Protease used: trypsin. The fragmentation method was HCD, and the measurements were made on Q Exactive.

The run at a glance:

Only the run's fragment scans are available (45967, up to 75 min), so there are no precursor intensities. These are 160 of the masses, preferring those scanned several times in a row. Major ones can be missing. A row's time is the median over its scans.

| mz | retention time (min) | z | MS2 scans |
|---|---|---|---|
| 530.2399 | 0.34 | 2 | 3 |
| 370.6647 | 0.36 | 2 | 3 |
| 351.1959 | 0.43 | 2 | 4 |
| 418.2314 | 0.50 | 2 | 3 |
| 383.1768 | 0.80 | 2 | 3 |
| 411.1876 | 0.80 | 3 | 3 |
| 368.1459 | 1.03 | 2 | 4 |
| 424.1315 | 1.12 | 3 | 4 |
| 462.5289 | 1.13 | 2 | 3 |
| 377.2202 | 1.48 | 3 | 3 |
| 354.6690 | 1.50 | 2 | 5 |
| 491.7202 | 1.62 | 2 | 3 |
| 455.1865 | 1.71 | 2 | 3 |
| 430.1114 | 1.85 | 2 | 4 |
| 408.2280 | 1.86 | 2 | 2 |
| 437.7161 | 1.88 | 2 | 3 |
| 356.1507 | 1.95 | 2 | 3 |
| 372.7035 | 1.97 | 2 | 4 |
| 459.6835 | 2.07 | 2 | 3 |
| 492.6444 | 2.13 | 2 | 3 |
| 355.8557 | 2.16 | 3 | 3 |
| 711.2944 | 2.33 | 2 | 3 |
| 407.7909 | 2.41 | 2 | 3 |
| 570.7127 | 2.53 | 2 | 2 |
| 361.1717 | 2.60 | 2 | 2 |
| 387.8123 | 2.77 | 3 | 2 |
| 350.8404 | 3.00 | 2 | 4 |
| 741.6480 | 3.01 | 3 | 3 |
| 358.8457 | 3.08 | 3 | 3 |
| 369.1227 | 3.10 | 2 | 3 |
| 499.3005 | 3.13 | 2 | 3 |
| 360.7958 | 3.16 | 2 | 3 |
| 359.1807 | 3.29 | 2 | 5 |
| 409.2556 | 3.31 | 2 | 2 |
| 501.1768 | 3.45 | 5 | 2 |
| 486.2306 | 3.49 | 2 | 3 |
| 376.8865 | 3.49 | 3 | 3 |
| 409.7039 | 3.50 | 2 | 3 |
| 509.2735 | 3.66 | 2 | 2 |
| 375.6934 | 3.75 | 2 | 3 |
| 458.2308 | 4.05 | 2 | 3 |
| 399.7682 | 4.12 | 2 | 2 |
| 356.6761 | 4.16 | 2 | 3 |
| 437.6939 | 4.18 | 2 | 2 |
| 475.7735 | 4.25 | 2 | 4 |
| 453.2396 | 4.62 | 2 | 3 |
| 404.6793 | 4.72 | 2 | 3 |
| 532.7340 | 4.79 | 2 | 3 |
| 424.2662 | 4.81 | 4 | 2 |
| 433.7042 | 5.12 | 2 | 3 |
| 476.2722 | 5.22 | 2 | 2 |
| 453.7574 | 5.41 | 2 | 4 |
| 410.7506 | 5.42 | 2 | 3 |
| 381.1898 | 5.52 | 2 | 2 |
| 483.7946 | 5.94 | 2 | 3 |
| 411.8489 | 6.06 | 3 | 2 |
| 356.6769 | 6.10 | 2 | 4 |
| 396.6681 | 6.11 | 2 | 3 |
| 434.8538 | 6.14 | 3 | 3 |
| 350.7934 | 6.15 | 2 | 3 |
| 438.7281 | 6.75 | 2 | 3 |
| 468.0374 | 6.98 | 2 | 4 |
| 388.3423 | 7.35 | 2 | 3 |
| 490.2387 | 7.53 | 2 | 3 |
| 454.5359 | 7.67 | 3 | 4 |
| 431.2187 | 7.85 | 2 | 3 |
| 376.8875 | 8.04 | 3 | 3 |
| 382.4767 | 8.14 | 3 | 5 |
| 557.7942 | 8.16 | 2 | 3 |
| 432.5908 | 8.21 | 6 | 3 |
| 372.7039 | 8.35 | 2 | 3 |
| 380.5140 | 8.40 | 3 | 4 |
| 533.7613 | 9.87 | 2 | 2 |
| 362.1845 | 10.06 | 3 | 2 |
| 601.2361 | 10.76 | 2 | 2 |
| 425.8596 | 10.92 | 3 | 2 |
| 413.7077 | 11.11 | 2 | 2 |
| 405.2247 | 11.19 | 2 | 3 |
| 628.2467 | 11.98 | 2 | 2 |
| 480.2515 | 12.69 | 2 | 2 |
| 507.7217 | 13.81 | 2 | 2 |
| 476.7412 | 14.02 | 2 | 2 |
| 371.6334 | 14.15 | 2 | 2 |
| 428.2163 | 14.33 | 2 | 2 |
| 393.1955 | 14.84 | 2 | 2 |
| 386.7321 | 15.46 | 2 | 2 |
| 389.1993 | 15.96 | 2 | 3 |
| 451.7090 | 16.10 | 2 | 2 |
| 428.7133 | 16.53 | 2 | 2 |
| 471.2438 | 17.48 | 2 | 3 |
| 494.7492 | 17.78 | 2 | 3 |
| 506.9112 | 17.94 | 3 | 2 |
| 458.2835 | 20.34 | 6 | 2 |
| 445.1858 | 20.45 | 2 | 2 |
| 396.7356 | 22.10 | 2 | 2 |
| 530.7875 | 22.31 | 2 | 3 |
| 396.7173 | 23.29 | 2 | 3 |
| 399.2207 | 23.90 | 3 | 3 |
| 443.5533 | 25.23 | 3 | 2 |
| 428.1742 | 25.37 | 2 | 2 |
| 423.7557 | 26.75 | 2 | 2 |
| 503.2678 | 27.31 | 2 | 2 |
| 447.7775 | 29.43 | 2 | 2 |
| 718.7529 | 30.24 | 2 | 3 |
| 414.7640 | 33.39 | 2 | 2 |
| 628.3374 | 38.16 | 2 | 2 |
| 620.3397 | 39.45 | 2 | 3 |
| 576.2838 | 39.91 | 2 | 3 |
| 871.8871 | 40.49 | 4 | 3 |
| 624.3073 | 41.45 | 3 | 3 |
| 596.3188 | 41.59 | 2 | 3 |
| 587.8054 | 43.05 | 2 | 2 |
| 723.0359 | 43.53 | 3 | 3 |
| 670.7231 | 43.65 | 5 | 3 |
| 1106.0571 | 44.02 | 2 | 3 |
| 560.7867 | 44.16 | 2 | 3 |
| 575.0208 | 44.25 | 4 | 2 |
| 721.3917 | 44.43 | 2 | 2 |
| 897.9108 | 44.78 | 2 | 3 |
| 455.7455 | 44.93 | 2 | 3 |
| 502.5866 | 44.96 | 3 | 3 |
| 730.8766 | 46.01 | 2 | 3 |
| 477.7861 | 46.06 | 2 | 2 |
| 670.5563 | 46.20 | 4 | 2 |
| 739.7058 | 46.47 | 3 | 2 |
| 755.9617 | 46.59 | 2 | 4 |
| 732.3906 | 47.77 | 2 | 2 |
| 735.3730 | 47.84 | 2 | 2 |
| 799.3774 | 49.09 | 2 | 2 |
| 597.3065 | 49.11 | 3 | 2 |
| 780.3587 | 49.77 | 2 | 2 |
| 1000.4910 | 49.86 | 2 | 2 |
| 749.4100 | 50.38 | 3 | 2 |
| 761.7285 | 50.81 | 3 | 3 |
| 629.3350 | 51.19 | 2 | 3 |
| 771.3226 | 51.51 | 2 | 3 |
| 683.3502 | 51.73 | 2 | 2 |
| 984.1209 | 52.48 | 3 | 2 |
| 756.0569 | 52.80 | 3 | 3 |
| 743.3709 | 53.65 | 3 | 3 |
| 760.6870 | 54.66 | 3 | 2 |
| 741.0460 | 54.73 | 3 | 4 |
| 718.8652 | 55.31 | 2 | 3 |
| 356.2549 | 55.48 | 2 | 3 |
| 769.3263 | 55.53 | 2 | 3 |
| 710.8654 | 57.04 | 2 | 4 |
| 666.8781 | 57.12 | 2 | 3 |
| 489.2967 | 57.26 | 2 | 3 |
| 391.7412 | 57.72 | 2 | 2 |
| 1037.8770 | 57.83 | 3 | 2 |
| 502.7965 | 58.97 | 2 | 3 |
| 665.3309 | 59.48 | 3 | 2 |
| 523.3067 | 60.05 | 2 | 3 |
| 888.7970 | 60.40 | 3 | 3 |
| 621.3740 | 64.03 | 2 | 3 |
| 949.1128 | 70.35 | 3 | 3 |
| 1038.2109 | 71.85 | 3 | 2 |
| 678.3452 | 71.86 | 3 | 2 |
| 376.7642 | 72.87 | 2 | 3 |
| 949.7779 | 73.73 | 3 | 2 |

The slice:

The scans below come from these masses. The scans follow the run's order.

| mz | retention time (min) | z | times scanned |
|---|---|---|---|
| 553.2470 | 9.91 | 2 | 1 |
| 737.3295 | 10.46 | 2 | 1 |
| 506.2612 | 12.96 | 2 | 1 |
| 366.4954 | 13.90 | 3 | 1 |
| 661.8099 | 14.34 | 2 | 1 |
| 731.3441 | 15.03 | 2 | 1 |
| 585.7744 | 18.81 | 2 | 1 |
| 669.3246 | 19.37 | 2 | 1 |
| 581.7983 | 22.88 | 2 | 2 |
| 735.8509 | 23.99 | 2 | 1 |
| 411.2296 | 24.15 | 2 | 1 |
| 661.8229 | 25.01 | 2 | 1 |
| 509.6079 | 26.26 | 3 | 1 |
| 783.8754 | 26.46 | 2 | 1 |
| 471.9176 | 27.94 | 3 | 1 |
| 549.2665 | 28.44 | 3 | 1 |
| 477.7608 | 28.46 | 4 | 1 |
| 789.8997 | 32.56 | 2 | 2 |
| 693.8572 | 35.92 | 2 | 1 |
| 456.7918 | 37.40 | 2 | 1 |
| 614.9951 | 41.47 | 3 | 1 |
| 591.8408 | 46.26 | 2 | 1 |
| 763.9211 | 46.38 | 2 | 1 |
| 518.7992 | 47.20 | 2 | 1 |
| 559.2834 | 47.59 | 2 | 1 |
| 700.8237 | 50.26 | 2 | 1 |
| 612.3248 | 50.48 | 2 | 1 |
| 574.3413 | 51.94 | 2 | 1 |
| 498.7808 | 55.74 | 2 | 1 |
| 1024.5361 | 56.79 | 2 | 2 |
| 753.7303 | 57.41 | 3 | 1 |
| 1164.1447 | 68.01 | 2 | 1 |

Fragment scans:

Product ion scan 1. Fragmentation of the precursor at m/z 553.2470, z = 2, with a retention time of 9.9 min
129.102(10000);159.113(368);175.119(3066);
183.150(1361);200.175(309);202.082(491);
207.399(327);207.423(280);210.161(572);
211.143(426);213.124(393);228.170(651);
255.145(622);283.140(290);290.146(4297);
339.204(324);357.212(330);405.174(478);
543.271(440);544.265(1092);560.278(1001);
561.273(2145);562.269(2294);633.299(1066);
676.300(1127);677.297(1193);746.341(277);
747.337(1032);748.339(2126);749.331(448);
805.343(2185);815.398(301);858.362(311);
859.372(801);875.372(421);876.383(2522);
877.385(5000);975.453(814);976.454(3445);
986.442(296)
Ions assigned:
y1	175.119
y2	290.146
y7	633.299
y9	805.343
b3	202.082
b4-H2O	283.140
Plausible peptides:
1. GGSVGDAGGASDR: 85%

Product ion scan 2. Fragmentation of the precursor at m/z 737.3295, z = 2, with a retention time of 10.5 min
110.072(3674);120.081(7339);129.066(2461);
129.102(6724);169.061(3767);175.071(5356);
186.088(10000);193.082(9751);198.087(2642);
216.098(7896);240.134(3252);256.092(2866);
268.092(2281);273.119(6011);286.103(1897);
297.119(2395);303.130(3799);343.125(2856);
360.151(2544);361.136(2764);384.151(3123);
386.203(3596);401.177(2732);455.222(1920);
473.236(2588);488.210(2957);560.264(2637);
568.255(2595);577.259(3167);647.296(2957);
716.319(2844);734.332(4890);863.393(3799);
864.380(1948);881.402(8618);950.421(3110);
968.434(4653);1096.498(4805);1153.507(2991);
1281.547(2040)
Ions assigned:
y2	193.082
b3	386.203
b4	473.236
b5	560.264
b6	647.296
b7	734.332
b8	881.402
b9	968.434
b10	1096.498
b11	1153.507
b11^2	577.259
y2-H2O	175.071
y3-H2O	303.130
y4-H2O	360.151
y4-NH3	361.136
y5-H2O	488.210
b2-H2O	240.134
b4-H2O	455.222
b7-H2O	716.319
b8-H2O	863.393
b8-NH3	864.380
b9-H2O	950.421
b11-H2O^2	568.255
internal QG	186.088
internal QS-H2O	198.087
internal QS	216.098
internal SQG	273.119
internal SQGQ	401.177
immonium F	120.081
Plausible peptides:
1. KEQSSSSFSQGQSS: 99%

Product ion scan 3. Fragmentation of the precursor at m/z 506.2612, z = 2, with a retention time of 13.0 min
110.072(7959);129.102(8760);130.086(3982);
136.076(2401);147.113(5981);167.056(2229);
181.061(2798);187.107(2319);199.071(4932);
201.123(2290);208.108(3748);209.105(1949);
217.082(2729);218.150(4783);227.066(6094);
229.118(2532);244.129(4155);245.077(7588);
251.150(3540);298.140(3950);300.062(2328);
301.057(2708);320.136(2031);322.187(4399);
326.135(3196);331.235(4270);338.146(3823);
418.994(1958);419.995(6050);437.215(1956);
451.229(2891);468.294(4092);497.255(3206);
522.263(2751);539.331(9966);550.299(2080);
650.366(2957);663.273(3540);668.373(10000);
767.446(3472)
Ions assigned:
y1	147.113
y2	218.150
y3	331.235
y4	468.294
y5	539.331
y6	668.373
y7	767.446
b2	245.077
y1-H2O	129.102
y1-NH3	130.086
y2-NH3	201.123
y6-H2O	650.366
b2-H2O	227.066
b3-H2O	326.135
b6-H2O	663.273
a2	217.082
prec-H2O^2	497.255
internal AH	209.105
internal VE	229.118
internal HL	251.150
internal EAH-H2O	320.136
internal AHL	322.187
internal EAH	338.146
internal VEAH	437.215
internal EAHL	451.229
immonium H	110.072
Plausible peptides:
1. EDVEAHLAK: 99%

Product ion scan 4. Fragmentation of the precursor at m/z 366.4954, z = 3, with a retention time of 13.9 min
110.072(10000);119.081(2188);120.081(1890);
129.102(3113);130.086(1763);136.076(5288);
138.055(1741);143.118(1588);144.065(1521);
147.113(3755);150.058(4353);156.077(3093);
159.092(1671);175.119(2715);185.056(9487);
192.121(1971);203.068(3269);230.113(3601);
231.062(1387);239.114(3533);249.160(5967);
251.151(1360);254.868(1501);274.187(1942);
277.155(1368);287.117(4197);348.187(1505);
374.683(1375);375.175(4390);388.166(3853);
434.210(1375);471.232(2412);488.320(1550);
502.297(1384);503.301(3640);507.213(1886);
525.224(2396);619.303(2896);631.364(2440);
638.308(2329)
Ions assigned:
y1	150.058
y2	287.117
y3	388.166
y4	525.224
y5	638.308
y7^2	434.210
b2	231.062
y4-H2O	507.213
y6-H2O^2	374.683
y6-NH3^2	375.175
a2	203.068
immonium H	110.072
Plausible peptides:
1. DDTQIHTHM: 99%

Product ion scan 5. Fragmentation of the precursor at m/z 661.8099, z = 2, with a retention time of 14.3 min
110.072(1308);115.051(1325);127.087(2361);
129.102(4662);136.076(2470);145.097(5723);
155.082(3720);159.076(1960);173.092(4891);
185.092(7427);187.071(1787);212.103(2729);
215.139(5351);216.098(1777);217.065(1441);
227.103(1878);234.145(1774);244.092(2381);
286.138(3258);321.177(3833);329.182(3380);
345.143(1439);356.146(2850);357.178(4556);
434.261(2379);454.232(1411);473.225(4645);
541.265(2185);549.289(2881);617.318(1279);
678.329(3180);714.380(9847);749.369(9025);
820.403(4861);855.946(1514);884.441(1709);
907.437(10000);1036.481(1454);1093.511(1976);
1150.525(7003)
Ions assigned:
y2	234.145
y3	321.177
y4	434.261
y5	549.289
y6	678.329
y7	749.369
y8	820.403
y9	907.437
y10	1036.481
y12	1150.525
b2	173.092
y1-H2O	129.102
b2-H2O	155.082
b3-H2O	212.103
a2	145.097
internal GG	115.051
internal TG	159.076
internal GE	187.071
internal TGG	216.098
internal GGE	244.092
internal TGGE	345.143
Plausible peptides:
1. ATGGESAAEDLSSK: 99%

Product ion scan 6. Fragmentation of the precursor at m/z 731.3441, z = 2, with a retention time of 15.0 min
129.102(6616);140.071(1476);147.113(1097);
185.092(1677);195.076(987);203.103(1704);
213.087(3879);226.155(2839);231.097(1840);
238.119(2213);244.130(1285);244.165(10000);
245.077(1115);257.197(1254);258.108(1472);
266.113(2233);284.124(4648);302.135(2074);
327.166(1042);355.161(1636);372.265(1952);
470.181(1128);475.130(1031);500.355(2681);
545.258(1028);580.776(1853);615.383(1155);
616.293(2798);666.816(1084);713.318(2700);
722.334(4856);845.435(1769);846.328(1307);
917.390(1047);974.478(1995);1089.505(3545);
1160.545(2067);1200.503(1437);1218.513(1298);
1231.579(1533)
Ions assigned:
y1	147.113
y2	244.165
y4	500.355
y5	615.383
y7	845.435
y8	974.478
y9	1089.505
y9^2	545.258
y10	1160.545
y10^2	580.776
y11	1231.579
y11^2	616.293
y12^2	666.816
b2	231.097
b3	302.135
b11	1218.513
y1-H2O	129.102
y2-H2O	226.155
b2-H2O	213.087
b3-H2O	284.124
b4-H2O	355.161
b11-H2O	1200.503
a2	203.103
prec-H2O^2	722.334
internal DK	244.130
internal DE	245.077
internal KK	257.197
internal AAD	258.108
internal DEDD	475.130
Plausible peptides:
1. ETAADEDDDKKPK: 99%

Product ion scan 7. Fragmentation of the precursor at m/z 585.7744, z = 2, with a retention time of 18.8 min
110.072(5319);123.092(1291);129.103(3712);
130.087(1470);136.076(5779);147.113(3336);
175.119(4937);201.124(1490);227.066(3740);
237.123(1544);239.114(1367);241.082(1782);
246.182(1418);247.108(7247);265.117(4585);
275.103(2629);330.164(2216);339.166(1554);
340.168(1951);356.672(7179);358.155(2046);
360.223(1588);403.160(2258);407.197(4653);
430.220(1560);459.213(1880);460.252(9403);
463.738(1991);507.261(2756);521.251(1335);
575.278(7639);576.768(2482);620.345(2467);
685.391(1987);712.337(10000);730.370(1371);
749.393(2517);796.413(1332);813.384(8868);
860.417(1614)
Ions assigned:
y1	175.119
y4	460.252
y5	575.278
y6	712.337
y6^2	356.672
y7	813.384
y7^2	407.197
y8^2	463.738
y9^2	521.251
b4	459.213
b2-H2O	227.066
a3	330.164
prec-H2O^2	576.768
internal TH	239.114
immonium H	110.072
Plausible peptides:
1. [Acetyl]-SDLTHDGVER: 99%

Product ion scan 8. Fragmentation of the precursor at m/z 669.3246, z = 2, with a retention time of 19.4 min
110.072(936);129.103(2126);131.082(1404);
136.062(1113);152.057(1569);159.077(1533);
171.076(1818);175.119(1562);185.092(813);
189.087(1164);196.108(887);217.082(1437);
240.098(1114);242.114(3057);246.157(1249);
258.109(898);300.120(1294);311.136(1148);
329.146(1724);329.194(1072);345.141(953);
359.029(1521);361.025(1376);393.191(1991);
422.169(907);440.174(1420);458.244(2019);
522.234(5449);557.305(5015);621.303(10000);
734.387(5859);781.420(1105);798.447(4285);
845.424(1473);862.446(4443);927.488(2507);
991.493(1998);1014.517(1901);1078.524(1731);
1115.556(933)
Ions assigned:
y1	175.119
y2	246.157
y3	393.191
y4	522.234
y5	621.303
y6	734.387
y7	862.446
y8	991.493
y9	1078.524
b2	159.077
y3-CH4SO	329.194
y5-CH4SO	557.305
y7-CH4SO	798.447
y7-NH3	845.424
y8-CH4SO	927.488
y9-CH4SO	1014.517
b3-H2O	242.114
b4-H2O	329.146
a2	131.082
internal TS-H2O	171.076
internal TS	189.087
internal SE	217.082
internal EQ-H2O	240.098
internal EQ	258.109
internal SEQ	345.141
Plausible peptides:
1. GTTSEQIVEM[Oxidation]AR: 99%

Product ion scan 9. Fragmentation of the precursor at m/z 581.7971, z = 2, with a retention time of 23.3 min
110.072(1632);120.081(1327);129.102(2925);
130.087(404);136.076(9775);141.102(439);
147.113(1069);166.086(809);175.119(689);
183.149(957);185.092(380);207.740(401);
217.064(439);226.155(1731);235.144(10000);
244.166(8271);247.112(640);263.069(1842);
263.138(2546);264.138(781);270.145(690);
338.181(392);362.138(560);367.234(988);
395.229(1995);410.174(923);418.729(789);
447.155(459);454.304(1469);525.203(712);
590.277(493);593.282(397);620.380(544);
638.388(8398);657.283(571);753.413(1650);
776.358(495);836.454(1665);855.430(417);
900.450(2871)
Ions assigned:
y1	147.113
y2	244.166
y4	454.304
y6	638.388
y7	753.413
y8	900.450
b2	263.138
b3	410.174
b4	525.203
y1-H2O	129.102
y1-NH3	130.087
y2-H2O	226.155
y6-H2O	620.380
y8-CH4SO	836.454
b8-CH4SO	855.430
a2	235.144
internal PS	185.092
internal VM[Oxidation]	247.112
internal M[Oxidation]D	263.069
internal VM[Oxidation]D	362.138
internal PSPI	395.229
internal M[Oxidation]DPS	447.155
immonium Y	136.076
Plausible peptides:
1. YVM[Oxidation]DPSPIPK: 99%

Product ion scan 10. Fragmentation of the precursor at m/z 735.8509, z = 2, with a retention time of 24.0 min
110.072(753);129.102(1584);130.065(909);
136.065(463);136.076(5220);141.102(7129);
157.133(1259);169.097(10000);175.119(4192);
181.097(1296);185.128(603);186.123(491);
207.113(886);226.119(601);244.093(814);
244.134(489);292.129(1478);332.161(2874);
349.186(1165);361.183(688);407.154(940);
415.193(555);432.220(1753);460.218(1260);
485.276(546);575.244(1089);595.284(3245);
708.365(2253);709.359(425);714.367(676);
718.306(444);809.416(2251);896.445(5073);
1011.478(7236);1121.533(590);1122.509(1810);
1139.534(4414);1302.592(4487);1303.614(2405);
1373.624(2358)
Ions assigned:
y1	175.119
y3	361.183
y4	432.220
y5	595.284
y6	708.365
y7	809.416
y8	896.445
y9	1011.478
y10	1139.534
y11	1302.592
y12	1373.624
b2	169.097
b3	332.161
b4	460.218
b5	575.244
y4-NH3	415.193
y10-H2O	1121.533
y10-NH3	1122.509
a2	141.102
internal QD	244.093
internal YQ	292.129
internal YQD	407.154
immonium Y	136.076
Plausible peptides:
1. PAYQDSTIYAADR: 99%

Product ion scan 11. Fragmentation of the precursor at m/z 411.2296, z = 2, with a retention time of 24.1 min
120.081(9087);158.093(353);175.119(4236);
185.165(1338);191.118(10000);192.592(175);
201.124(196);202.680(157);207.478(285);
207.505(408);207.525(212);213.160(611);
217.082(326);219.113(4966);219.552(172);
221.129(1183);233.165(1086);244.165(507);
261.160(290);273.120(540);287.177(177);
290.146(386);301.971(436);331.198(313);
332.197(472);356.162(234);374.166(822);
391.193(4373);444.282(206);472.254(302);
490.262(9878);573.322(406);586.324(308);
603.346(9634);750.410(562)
Ions assigned:
y1	175.119
y2	290.146
y3	391.193
y4	490.262
y5	603.346
y6	750.410
b2	219.113
b3	332.197
y1-NH3	158.093
y2-NH3	273.120
y3-NH3	374.166
y4-H2O	472.254
y5-NH3	586.324
a2	191.118
internal IV-CO	185.165
internal VT	201.124
internal IV	213.160
internal TD	217.082
internal FI-CO	233.165
internal FI	261.160
immonium F	120.081
Plausible peptides:
1. AFIVTDR: 99%

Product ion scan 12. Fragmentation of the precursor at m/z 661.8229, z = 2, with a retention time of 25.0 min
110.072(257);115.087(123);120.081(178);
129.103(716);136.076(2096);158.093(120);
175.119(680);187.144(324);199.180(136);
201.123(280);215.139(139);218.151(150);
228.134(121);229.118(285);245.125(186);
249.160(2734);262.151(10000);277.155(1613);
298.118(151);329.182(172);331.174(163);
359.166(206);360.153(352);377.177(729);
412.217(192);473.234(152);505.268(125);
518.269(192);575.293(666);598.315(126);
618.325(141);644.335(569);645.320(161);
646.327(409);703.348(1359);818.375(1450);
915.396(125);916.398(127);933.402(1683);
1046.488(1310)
Ions assigned:
y1	175.119
y5	518.269
y6	575.293
y7	646.327
y8	703.348
y9	818.375
y10	933.402
y11	1046.488
b2	277.155
b4	505.268
y1-NH3	158.093
y10-H2O	915.396
a2	249.160
internal LD-CO	201.123
internal LD	229.118
immonium Y	136.076
y10-H2O iso1	916.398
Plausible peptides:
1. YLLDN[Deamidated]GAGGTGQR: 99%

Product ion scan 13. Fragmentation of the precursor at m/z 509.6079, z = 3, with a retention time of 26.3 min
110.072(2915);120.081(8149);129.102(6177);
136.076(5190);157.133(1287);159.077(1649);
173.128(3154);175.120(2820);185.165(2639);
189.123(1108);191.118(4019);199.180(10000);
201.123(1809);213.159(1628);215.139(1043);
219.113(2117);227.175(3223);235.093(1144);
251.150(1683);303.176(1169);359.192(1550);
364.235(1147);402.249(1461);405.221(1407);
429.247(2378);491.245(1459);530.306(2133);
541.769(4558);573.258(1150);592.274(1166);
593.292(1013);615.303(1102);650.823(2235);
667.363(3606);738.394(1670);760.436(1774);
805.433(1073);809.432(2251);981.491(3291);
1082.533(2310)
Ions assigned:
y1	175.120
y2	303.176
y3	402.249
y4	530.306
y5	667.363
y6	738.394
y7	809.432
y7^2	405.221
y9	981.491
y9^2	491.245
y10	1082.533
y10^2	541.769
y11^2	615.303
y12^2	650.823
b2	227.175
a2	199.180
internal TG	159.077
internal AF-CO	191.118
internal AF	219.113
immonium H	110.072
immonium F	120.081
Plausible peptides:
1. IIAFTGDAAHQVQR: 99%

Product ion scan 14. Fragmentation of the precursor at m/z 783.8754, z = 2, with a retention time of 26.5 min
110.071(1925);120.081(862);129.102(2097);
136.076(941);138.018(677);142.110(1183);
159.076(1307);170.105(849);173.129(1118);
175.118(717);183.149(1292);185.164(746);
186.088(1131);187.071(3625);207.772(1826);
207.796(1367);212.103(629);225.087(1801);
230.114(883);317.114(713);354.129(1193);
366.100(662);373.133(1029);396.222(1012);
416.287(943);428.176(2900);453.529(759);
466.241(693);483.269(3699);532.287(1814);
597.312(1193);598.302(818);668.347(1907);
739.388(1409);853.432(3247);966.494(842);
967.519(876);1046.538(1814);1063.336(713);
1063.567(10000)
Ions assigned:
y2	230.114
y4	483.269
y5	597.312
y6	668.347
y7	739.388
y8	853.432
y10	1063.567
y10^2	532.287
b2	187.071
b4	373.133
y2-H2O	212.103
y4-NH3	466.241
y10-NH3	1046.538
a2	159.076
internal NA	186.088
internal PLNA	396.222
Plausible peptides:
1. GEEGMPLNAANPRPN: 99%

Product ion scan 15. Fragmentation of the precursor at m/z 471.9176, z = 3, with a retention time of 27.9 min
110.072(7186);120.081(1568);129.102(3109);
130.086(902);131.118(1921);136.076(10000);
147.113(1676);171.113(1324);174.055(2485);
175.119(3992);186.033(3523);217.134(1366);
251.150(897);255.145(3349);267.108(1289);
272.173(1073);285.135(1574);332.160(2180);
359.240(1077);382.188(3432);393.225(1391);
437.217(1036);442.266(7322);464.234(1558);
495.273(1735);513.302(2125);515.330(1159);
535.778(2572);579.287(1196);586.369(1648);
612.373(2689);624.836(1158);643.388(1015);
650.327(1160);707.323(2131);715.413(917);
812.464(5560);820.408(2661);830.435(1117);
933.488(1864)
Ions assigned:
y1	147.113
y4	464.234
y6	707.323
y7	820.408
y8	933.488
y9^2	535.778
y1-H2O	129.102
y1-NH3	130.086
internal PFH	382.188
internal PFHI	495.273
immonium H	110.072
immonium F	120.081
Plausible peptides:
1. VPFHIINESTEK: 99%

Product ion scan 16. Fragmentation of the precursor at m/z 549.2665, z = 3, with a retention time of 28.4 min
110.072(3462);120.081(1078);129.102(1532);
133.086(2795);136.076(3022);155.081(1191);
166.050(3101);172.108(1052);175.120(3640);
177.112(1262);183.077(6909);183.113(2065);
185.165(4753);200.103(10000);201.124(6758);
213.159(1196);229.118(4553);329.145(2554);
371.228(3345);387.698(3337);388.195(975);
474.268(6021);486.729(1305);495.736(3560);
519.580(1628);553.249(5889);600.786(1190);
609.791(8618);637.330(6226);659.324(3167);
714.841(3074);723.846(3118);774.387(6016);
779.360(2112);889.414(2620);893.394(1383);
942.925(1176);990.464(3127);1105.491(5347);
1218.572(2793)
Ions assigned:
y1	175.120
y4	474.268
y5	637.330
y6	774.387
y6^2	387.698
y7	889.414
y8	990.464
y8^2	495.736
y9	1105.491
y9^2	553.249
y10	1218.572
y10^2	609.791
y11^2	659.324
y12^2	723.846
b2	200.103
b3	329.145
y8-H2O^2	486.729
y10-H2O^2	600.786
y12-H2O^2	714.841
y13-NH3^2	779.360
b2-NH3	183.077
a2	172.108
internal VL-CO	185.165
internal EV-CO	201.124
internal VL	213.159
internal EV	229.118
immonium H	110.072
immonium Y	136.076
Plausible peptides:
1. AQEVLDTDHYGLER: 99%

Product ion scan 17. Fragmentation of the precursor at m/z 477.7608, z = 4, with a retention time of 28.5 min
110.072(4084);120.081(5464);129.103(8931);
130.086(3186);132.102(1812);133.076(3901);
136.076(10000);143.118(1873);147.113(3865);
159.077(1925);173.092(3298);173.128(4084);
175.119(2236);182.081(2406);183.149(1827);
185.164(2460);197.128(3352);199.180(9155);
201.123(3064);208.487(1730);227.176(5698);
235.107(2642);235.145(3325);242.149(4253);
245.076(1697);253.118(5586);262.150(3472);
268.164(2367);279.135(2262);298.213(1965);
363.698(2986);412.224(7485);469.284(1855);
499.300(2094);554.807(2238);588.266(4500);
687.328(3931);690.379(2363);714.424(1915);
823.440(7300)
Ions assigned:
y1	147.113
y7^2	363.698
y8	823.440
y8^2	412.224
y11^2	554.807
b6	588.266
b7	687.328
y1-H2O	129.103
y1-NH3	130.086
y2-NH3	201.123
y4-NH3^2	173.092
immonium H	110.072
Plausible peptides:
1. KEDGSAVITALPHQVSGAK: 90%

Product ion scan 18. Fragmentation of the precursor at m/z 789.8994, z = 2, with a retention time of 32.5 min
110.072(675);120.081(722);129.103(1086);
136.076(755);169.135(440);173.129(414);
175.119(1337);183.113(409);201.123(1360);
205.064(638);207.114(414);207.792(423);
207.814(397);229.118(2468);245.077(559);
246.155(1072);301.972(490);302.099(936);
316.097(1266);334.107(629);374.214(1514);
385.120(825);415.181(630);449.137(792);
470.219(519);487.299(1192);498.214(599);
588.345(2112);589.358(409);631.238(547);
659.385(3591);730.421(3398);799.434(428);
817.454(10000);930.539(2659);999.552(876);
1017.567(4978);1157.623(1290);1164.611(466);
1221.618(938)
Ions assigned:
y1	175.119
y2	246.155
y3	374.214
y4	487.299
y5	588.345
y6	659.385
y7	730.421
y8	817.454
y9	930.539
y10	1017.567
y11	1164.611
y12	1221.618
b2	229.118
b4	415.181
y8-H2O	799.434
y10-H2O	999.552
y12-CH4SO	1157.623
b6-H2O	631.238
a2	201.123
internal GM[Oxidation]	205.064
internal DE	245.077
internal DEG	302.099
internal EGM[Oxidation]-H2O	316.097
internal EGM[Oxidation]	334.107
Plausible peptides:
1. LDEGM[Oxidation]SLSAATLQAR: 99%

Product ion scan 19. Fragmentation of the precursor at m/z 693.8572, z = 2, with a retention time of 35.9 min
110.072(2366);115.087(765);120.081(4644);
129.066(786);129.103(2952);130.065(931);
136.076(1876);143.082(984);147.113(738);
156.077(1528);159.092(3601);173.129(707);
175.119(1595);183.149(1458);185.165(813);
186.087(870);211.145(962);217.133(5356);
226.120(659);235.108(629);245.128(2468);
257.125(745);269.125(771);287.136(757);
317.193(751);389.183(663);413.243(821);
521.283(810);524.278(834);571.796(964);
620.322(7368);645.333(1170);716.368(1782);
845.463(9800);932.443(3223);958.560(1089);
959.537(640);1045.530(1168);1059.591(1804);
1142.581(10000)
Ions assigned:
y1	175.119
y3	317.193
y6	645.333
y7	716.368
y9	932.443
y10	1045.530
y11	1142.581
y11^2	571.796
y12^2	620.322
b2	245.128
a2	217.133
internal AA-CO	115.087
internal AA	143.082
internal PL-CO	183.149
internal PL	211.145
immonium F	120.081
Plausible peptides:
1. FPPLSEAAQEAAR: 99%

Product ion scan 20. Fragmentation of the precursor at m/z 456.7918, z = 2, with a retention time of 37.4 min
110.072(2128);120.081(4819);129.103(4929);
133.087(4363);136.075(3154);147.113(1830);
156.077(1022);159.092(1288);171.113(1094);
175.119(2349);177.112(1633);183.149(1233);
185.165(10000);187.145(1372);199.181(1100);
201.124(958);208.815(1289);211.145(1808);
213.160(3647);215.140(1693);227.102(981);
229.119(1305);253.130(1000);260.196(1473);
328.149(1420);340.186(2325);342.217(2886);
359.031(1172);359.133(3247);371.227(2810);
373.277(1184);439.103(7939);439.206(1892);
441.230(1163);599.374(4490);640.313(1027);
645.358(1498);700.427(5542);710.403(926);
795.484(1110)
Ions assigned:
y1	147.113
y2	260.196
y3	373.277
y5	599.374
y6	700.427
b2	213.160
y1-H2O	129.103
y7-H2O	795.484
a2	185.165
internal TPE	328.149
internal PEL	340.186
Plausible peptides:
1. VLTPELLK: 98%

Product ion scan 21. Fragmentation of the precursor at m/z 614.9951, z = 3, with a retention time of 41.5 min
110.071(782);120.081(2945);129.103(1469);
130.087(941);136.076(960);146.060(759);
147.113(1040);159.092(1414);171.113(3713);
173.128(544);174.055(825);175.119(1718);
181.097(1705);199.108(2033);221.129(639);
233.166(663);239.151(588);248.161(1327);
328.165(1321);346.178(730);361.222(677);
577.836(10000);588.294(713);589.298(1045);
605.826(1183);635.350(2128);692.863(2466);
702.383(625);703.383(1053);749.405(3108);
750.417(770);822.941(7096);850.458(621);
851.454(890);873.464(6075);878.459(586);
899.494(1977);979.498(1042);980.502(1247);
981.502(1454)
Ions assigned:
y1	175.119
y3	361.222
y8	899.494
y10^2	577.836
y11^2	635.350
y12^2	692.863
y13^2	749.405
y14^2	822.941
y15^2	873.464
b2	199.108
b3	346.178
b2-H2O	181.097
b3-H2O	328.165
a2	171.113
immonium F	120.081
Plausible peptides:
1. PTFIDDVRPVNVESVR: 99%

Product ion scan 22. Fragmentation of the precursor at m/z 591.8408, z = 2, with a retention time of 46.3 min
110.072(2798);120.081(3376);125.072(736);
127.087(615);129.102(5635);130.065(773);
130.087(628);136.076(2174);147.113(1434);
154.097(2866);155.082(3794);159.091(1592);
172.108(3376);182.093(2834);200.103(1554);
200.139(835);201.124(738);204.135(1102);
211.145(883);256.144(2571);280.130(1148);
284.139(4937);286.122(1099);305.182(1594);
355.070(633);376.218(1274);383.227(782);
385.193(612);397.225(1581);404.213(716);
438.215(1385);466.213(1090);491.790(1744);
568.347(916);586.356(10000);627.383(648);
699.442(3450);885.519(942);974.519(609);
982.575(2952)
Ions assigned:
y1	147.113
y2	204.135
y3	305.182
y4	376.218
y6	586.356
y7	699.442
y8	885.519
y9	982.575
y9^2	491.790
b2	200.103
y1-H2O	129.102
y1-NH3	130.087
y6-H2O	568.347
b2-H2O	182.093
b3-NH3	280.130
b4-NH3	466.213
a2	172.108
internal LP	211.145
internal PW-CO	256.144
internal PW	284.139
internal PLAT	383.227
internal PWL	397.225
immonium W	159.091
Plausible peptides:
1. QAPWLPLATGK with an M+1 precursor: 99%

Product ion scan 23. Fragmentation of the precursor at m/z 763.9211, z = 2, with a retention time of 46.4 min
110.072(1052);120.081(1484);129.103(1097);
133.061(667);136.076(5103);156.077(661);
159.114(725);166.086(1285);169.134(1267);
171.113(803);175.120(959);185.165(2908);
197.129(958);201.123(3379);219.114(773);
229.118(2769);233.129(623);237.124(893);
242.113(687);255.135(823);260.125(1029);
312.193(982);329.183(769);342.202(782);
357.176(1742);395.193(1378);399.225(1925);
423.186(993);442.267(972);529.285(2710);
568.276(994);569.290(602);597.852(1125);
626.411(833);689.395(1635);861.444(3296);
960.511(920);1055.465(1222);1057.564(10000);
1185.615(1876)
Ions assigned:
y1	175.120
y6	689.395
y8	861.444
y9	960.511
y10	1057.564
y10^2	529.285
y12	1185.615
b2	229.118
b3	342.202
b4	399.225
a2	201.123
internal PV-CO	169.134
internal LG	171.113
internal PV	197.129
Plausible peptides:
1. DILGAPVGDTLTQAR: 90%

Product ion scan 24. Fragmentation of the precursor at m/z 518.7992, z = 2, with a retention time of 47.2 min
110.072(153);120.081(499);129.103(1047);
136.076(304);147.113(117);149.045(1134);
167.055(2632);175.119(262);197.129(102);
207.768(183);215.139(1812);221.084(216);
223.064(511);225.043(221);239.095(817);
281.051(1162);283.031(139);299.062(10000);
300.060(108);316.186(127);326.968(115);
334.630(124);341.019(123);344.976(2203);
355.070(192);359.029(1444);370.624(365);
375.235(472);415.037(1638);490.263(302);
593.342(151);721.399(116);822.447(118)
Ions assigned:
y2	215.139
y3	316.186
b5	593.342
b6	721.399
b7	822.447
y2-H2O	197.129
immonium F	120.081
Plausible peptides:
1. KFFGLQTPV: 90%

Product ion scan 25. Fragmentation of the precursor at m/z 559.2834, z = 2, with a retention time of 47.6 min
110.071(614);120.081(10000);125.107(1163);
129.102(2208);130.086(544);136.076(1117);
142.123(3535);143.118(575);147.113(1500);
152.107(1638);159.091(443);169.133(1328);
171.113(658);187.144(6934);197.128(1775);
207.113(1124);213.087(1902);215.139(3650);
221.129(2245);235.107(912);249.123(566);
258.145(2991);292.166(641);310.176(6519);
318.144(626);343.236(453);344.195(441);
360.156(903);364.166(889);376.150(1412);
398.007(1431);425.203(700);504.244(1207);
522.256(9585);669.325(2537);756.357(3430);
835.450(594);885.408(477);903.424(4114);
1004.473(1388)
Ions assigned:
y1	147.113
y2	310.176
y3	425.203
y4	522.256
y5	669.325
y6	756.357
y7	903.424
y8	1004.473
b2	215.139
y1-H2O	129.102
y1-NH3	130.086
y2-H2O	292.166
y4-H2O	504.244
y7-H2O	885.408
b2-H2O	197.128
b3-H2O	344.195
a2	187.144
internal FS-CO	207.113
internal PD	213.087
internal TF-CO	221.129
internal FS	235.107
internal TF	249.123
internal FPD	360.156
internal PDY	376.150
immonium F	120.081
immonium Y	136.076
Plausible peptides:
1. LTFSFPDYK: 99%

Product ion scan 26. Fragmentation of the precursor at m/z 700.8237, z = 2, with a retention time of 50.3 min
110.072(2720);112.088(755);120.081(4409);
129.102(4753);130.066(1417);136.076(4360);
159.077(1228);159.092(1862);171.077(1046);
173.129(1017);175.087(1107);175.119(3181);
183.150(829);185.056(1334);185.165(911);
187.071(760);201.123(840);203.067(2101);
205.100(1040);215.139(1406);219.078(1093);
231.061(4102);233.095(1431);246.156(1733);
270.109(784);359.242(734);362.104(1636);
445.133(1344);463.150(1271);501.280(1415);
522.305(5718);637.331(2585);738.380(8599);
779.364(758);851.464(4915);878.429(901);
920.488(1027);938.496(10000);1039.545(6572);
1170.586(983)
Ions assigned:
y1	175.119
y2	246.156
y3	359.242
y4	522.305
y5	637.331
y6	738.380
y7	851.464
y8	938.496
y9	1039.545
y10	1170.586
b2	231.061
b3	362.104
b4	463.150
y8-H2O	920.488
a2	203.067
internal SL-CO	173.129
internal SL	201.123
internal MT-CO	205.100
internal LT	215.139
internal MT	233.095
immonium R-NH3	112.088
immonium Y	136.076
Plausible peptides:
1. DDMTSLTDYIAR: 99%

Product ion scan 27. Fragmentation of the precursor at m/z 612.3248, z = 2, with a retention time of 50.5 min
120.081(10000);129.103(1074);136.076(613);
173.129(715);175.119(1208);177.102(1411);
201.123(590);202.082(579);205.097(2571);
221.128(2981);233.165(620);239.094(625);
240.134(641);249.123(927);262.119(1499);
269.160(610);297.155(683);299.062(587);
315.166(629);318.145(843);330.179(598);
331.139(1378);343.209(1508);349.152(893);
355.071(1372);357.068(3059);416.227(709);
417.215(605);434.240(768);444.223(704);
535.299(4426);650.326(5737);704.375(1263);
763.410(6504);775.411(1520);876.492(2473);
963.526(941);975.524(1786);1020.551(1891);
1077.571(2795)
Ions assigned:
y1	175.119
y3	343.209
y6	704.375
y7	775.411
y9	975.524
b2	249.123
b3-H2O	318.145
a2	221.128
immonium F	120.081
Plausible peptides:
1. TFSLAFVDAPR: 99%

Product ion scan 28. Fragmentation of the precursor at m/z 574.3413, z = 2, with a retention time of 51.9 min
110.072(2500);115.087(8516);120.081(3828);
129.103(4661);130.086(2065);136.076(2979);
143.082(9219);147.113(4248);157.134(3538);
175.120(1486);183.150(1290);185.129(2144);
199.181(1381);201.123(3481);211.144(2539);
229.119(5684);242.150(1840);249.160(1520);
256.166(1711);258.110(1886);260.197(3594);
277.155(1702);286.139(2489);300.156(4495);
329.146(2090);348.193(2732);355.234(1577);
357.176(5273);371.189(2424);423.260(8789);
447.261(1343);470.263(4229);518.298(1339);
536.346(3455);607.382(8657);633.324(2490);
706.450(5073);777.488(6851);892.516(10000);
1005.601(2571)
Ions assigned:
y1	147.113
y2	260.197
y3	423.260
y4	536.346
y5	607.382
y6	706.450
y7	777.488
y8	892.516
y9	1005.601
b2	143.082
b3	256.166
b4	371.189
y1-H2O	129.103
y1-NH3	130.086
a2	115.087
internal AL-CO	157.134
internal AL	185.129
internal LD-CO	201.123
internal LD	229.119
internal AVA	242.150
internal IY-CO	249.160
internal IY	277.155
internal DAV	286.139
internal ALD	300.156
internal AIY	348.193
internal AVAI	355.234
internal DAVA	357.176
internal VAIY	447.261
immonium Y	136.076
Plausible peptides:
1. AALDAVAIYLK: 99%

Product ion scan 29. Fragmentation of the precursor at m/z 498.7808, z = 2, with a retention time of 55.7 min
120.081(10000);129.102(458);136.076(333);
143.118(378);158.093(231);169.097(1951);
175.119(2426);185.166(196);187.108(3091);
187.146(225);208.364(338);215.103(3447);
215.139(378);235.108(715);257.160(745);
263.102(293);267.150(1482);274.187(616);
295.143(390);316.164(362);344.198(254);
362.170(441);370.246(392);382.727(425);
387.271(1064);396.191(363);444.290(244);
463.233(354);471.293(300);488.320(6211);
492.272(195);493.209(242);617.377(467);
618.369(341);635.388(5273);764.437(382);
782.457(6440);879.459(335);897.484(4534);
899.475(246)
Ions assigned:
y1	175.119
y2	274.187
y3	387.271
y4	488.320
y5	635.388
y6	782.457
y7	897.484
b2	215.103
b3	362.170
y1-NH3	158.093
y2-NH3	257.160
y3-NH3	370.246
y4-NH3	471.293
y5-H2O	617.377
y6-H2O^2	382.727
a2	187.108
internal TL-CO	187.146
internal TL	215.139
internal DF-CO	235.108
internal DF	263.102
internal FF-CO	267.150
internal FF	295.143
internal FFT	396.191
immonium F	120.081
Plausible peptides:
1. VDFFTLVR: 99%

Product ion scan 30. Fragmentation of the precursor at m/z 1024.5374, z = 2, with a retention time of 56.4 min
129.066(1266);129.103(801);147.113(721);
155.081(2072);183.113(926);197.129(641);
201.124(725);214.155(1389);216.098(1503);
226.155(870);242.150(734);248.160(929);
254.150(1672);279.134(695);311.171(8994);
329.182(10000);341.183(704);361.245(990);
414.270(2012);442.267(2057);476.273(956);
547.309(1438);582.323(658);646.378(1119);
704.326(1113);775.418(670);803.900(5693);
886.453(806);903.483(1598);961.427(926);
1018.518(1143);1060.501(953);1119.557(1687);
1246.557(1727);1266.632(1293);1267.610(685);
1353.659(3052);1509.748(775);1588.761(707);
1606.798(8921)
Ions assigned:
y1	147.113
y2	248.160
y3	361.245
y4	476.273
y5	547.309
y6	646.378
y7	775.418
y8	903.483
y9	1018.518
y10	1119.557
y11	1266.632
y12	1353.659
y14	1509.748
y15	1606.798
y15^2	803.900
b2	201.124
b3	329.182
b4	442.267
y1-H2O	129.103
y8-NH3	886.453
b2-H2O	183.113
b3-H2O	311.171
a4	414.270
internal PG	155.081
internal QI-CO	214.155
internal SQ	216.098
internal QI	242.150
internal PGV	254.150
internal PGVS	341.183
Plausible peptides:
1. LSQIPGVSFTDQEVADLTK: 99%

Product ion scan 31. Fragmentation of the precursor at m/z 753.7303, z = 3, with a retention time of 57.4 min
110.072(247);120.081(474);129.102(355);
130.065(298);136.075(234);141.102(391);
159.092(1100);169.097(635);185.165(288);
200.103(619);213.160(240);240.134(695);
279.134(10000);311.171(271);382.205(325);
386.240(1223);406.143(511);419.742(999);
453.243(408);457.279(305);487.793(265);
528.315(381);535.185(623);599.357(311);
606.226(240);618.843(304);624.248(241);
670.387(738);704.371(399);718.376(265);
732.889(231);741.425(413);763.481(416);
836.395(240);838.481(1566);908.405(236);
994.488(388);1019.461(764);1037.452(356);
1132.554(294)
Ions assigned:
y4	386.240
y5	457.279
y6	528.315
y7	599.357
y8	670.387
y9	741.425
y10	838.481
y10^2	419.742
b7	718.376
b9	994.488
y1-H2O	129.102
internal GAA	200.103
internal AAP	240.134
internal AAPA	311.171
internal PAAAAA	453.243
immonium F	120.081
Plausible peptides:
1. TGSLIM[Oxidation]VFEVEGAAPAAAAAPAAK: 90%

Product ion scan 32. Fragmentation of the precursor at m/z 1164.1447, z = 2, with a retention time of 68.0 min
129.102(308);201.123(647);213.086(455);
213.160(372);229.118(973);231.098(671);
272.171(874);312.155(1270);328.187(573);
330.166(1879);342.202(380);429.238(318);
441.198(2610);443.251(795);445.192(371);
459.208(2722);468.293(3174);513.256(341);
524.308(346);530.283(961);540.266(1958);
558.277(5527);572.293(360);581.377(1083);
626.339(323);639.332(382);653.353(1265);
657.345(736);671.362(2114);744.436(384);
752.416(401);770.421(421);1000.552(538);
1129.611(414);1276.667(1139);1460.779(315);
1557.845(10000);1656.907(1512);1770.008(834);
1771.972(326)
Ions assigned:
y2	272.171
y4	468.293
y5	581.377
y6	744.436
y9	1000.552
y10	1129.611
y11	1276.667
y13	1460.779
y14	1557.845
y15	1656.907
y16	1770.008
b2	229.118
b3	330.166
b4	459.208
b5	558.277
b6	671.362
b7	770.421
b3-H2O	312.155
b4-H2O	441.198
b5-H2O	540.266
b6-H2O	653.353
b7-H2O	752.416
a2	201.123
a5	530.283
internal TE-H2O	213.086
internal VI	213.160
internal TE	231.098
internal EVI	342.202
internal LTEV	443.251
Plausible peptides:
1. DLTEVIVPAIFENAAYIPVPR: 99%

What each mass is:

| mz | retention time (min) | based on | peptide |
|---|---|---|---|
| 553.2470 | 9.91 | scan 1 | GGSVGDAGGASDR |
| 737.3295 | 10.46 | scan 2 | KEQSSSSFSQGQSS |
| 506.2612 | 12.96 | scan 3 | EDVEAHLAK |
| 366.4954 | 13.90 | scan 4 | DDTQIHTHM |
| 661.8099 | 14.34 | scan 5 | ATGGESAAEDLSSK |
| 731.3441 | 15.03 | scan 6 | ETAADEDDDKKPK |
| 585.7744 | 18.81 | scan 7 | [Acetyl]-SDLTHDGVER |
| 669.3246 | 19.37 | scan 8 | GTTSEQIVEM[Oxidation]AR |
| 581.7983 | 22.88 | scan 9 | YVM[Oxidation]DPSPIPK |
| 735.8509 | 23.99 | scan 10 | PAYQDSTIYAADR |
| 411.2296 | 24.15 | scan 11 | AFIVTDR |
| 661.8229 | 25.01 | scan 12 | YLLDN[Deamidated]GAGGTGQR |
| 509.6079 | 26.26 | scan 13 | IIAFTGDAAHQVQR |
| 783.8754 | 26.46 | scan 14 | GEEGMPLNAANPRPN |
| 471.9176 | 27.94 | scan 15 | VPFHIINESTEK |
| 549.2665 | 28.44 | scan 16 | AQEVLDTDHYGLER |
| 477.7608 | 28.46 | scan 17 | KEDGSAVITALPHQVSGAK |
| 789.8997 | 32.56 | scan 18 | LDEGM[Oxidation]SLSAATLQAR |
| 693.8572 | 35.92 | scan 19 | FPPLSEAAQEAAR |
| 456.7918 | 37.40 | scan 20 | VLTPELLK |
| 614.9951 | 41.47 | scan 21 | PTFIDDVRPVNVESVR |
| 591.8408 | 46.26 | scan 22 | QAPWLPLATGK with an M+1 precursor |
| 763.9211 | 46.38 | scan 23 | DILGAPVGDTLTQAR |
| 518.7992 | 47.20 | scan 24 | KFFGLQTPV |
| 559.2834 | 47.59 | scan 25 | LTFSFPDYK |
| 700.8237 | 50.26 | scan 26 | DDMTSLTDYIAR |
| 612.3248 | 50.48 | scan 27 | TFSLAFVDAPR |
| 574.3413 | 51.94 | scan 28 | AALDAVAIYLK |
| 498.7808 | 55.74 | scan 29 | VDFFTLVR |
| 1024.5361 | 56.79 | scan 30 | LSQIPGVSFTDQEVADLTK |
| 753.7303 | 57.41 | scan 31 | TGSLIM[Oxidation]VFEVEGAAPAAAAAPAAK |
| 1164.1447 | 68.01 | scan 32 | DLTEVIVPAIFENAAYIPVPR |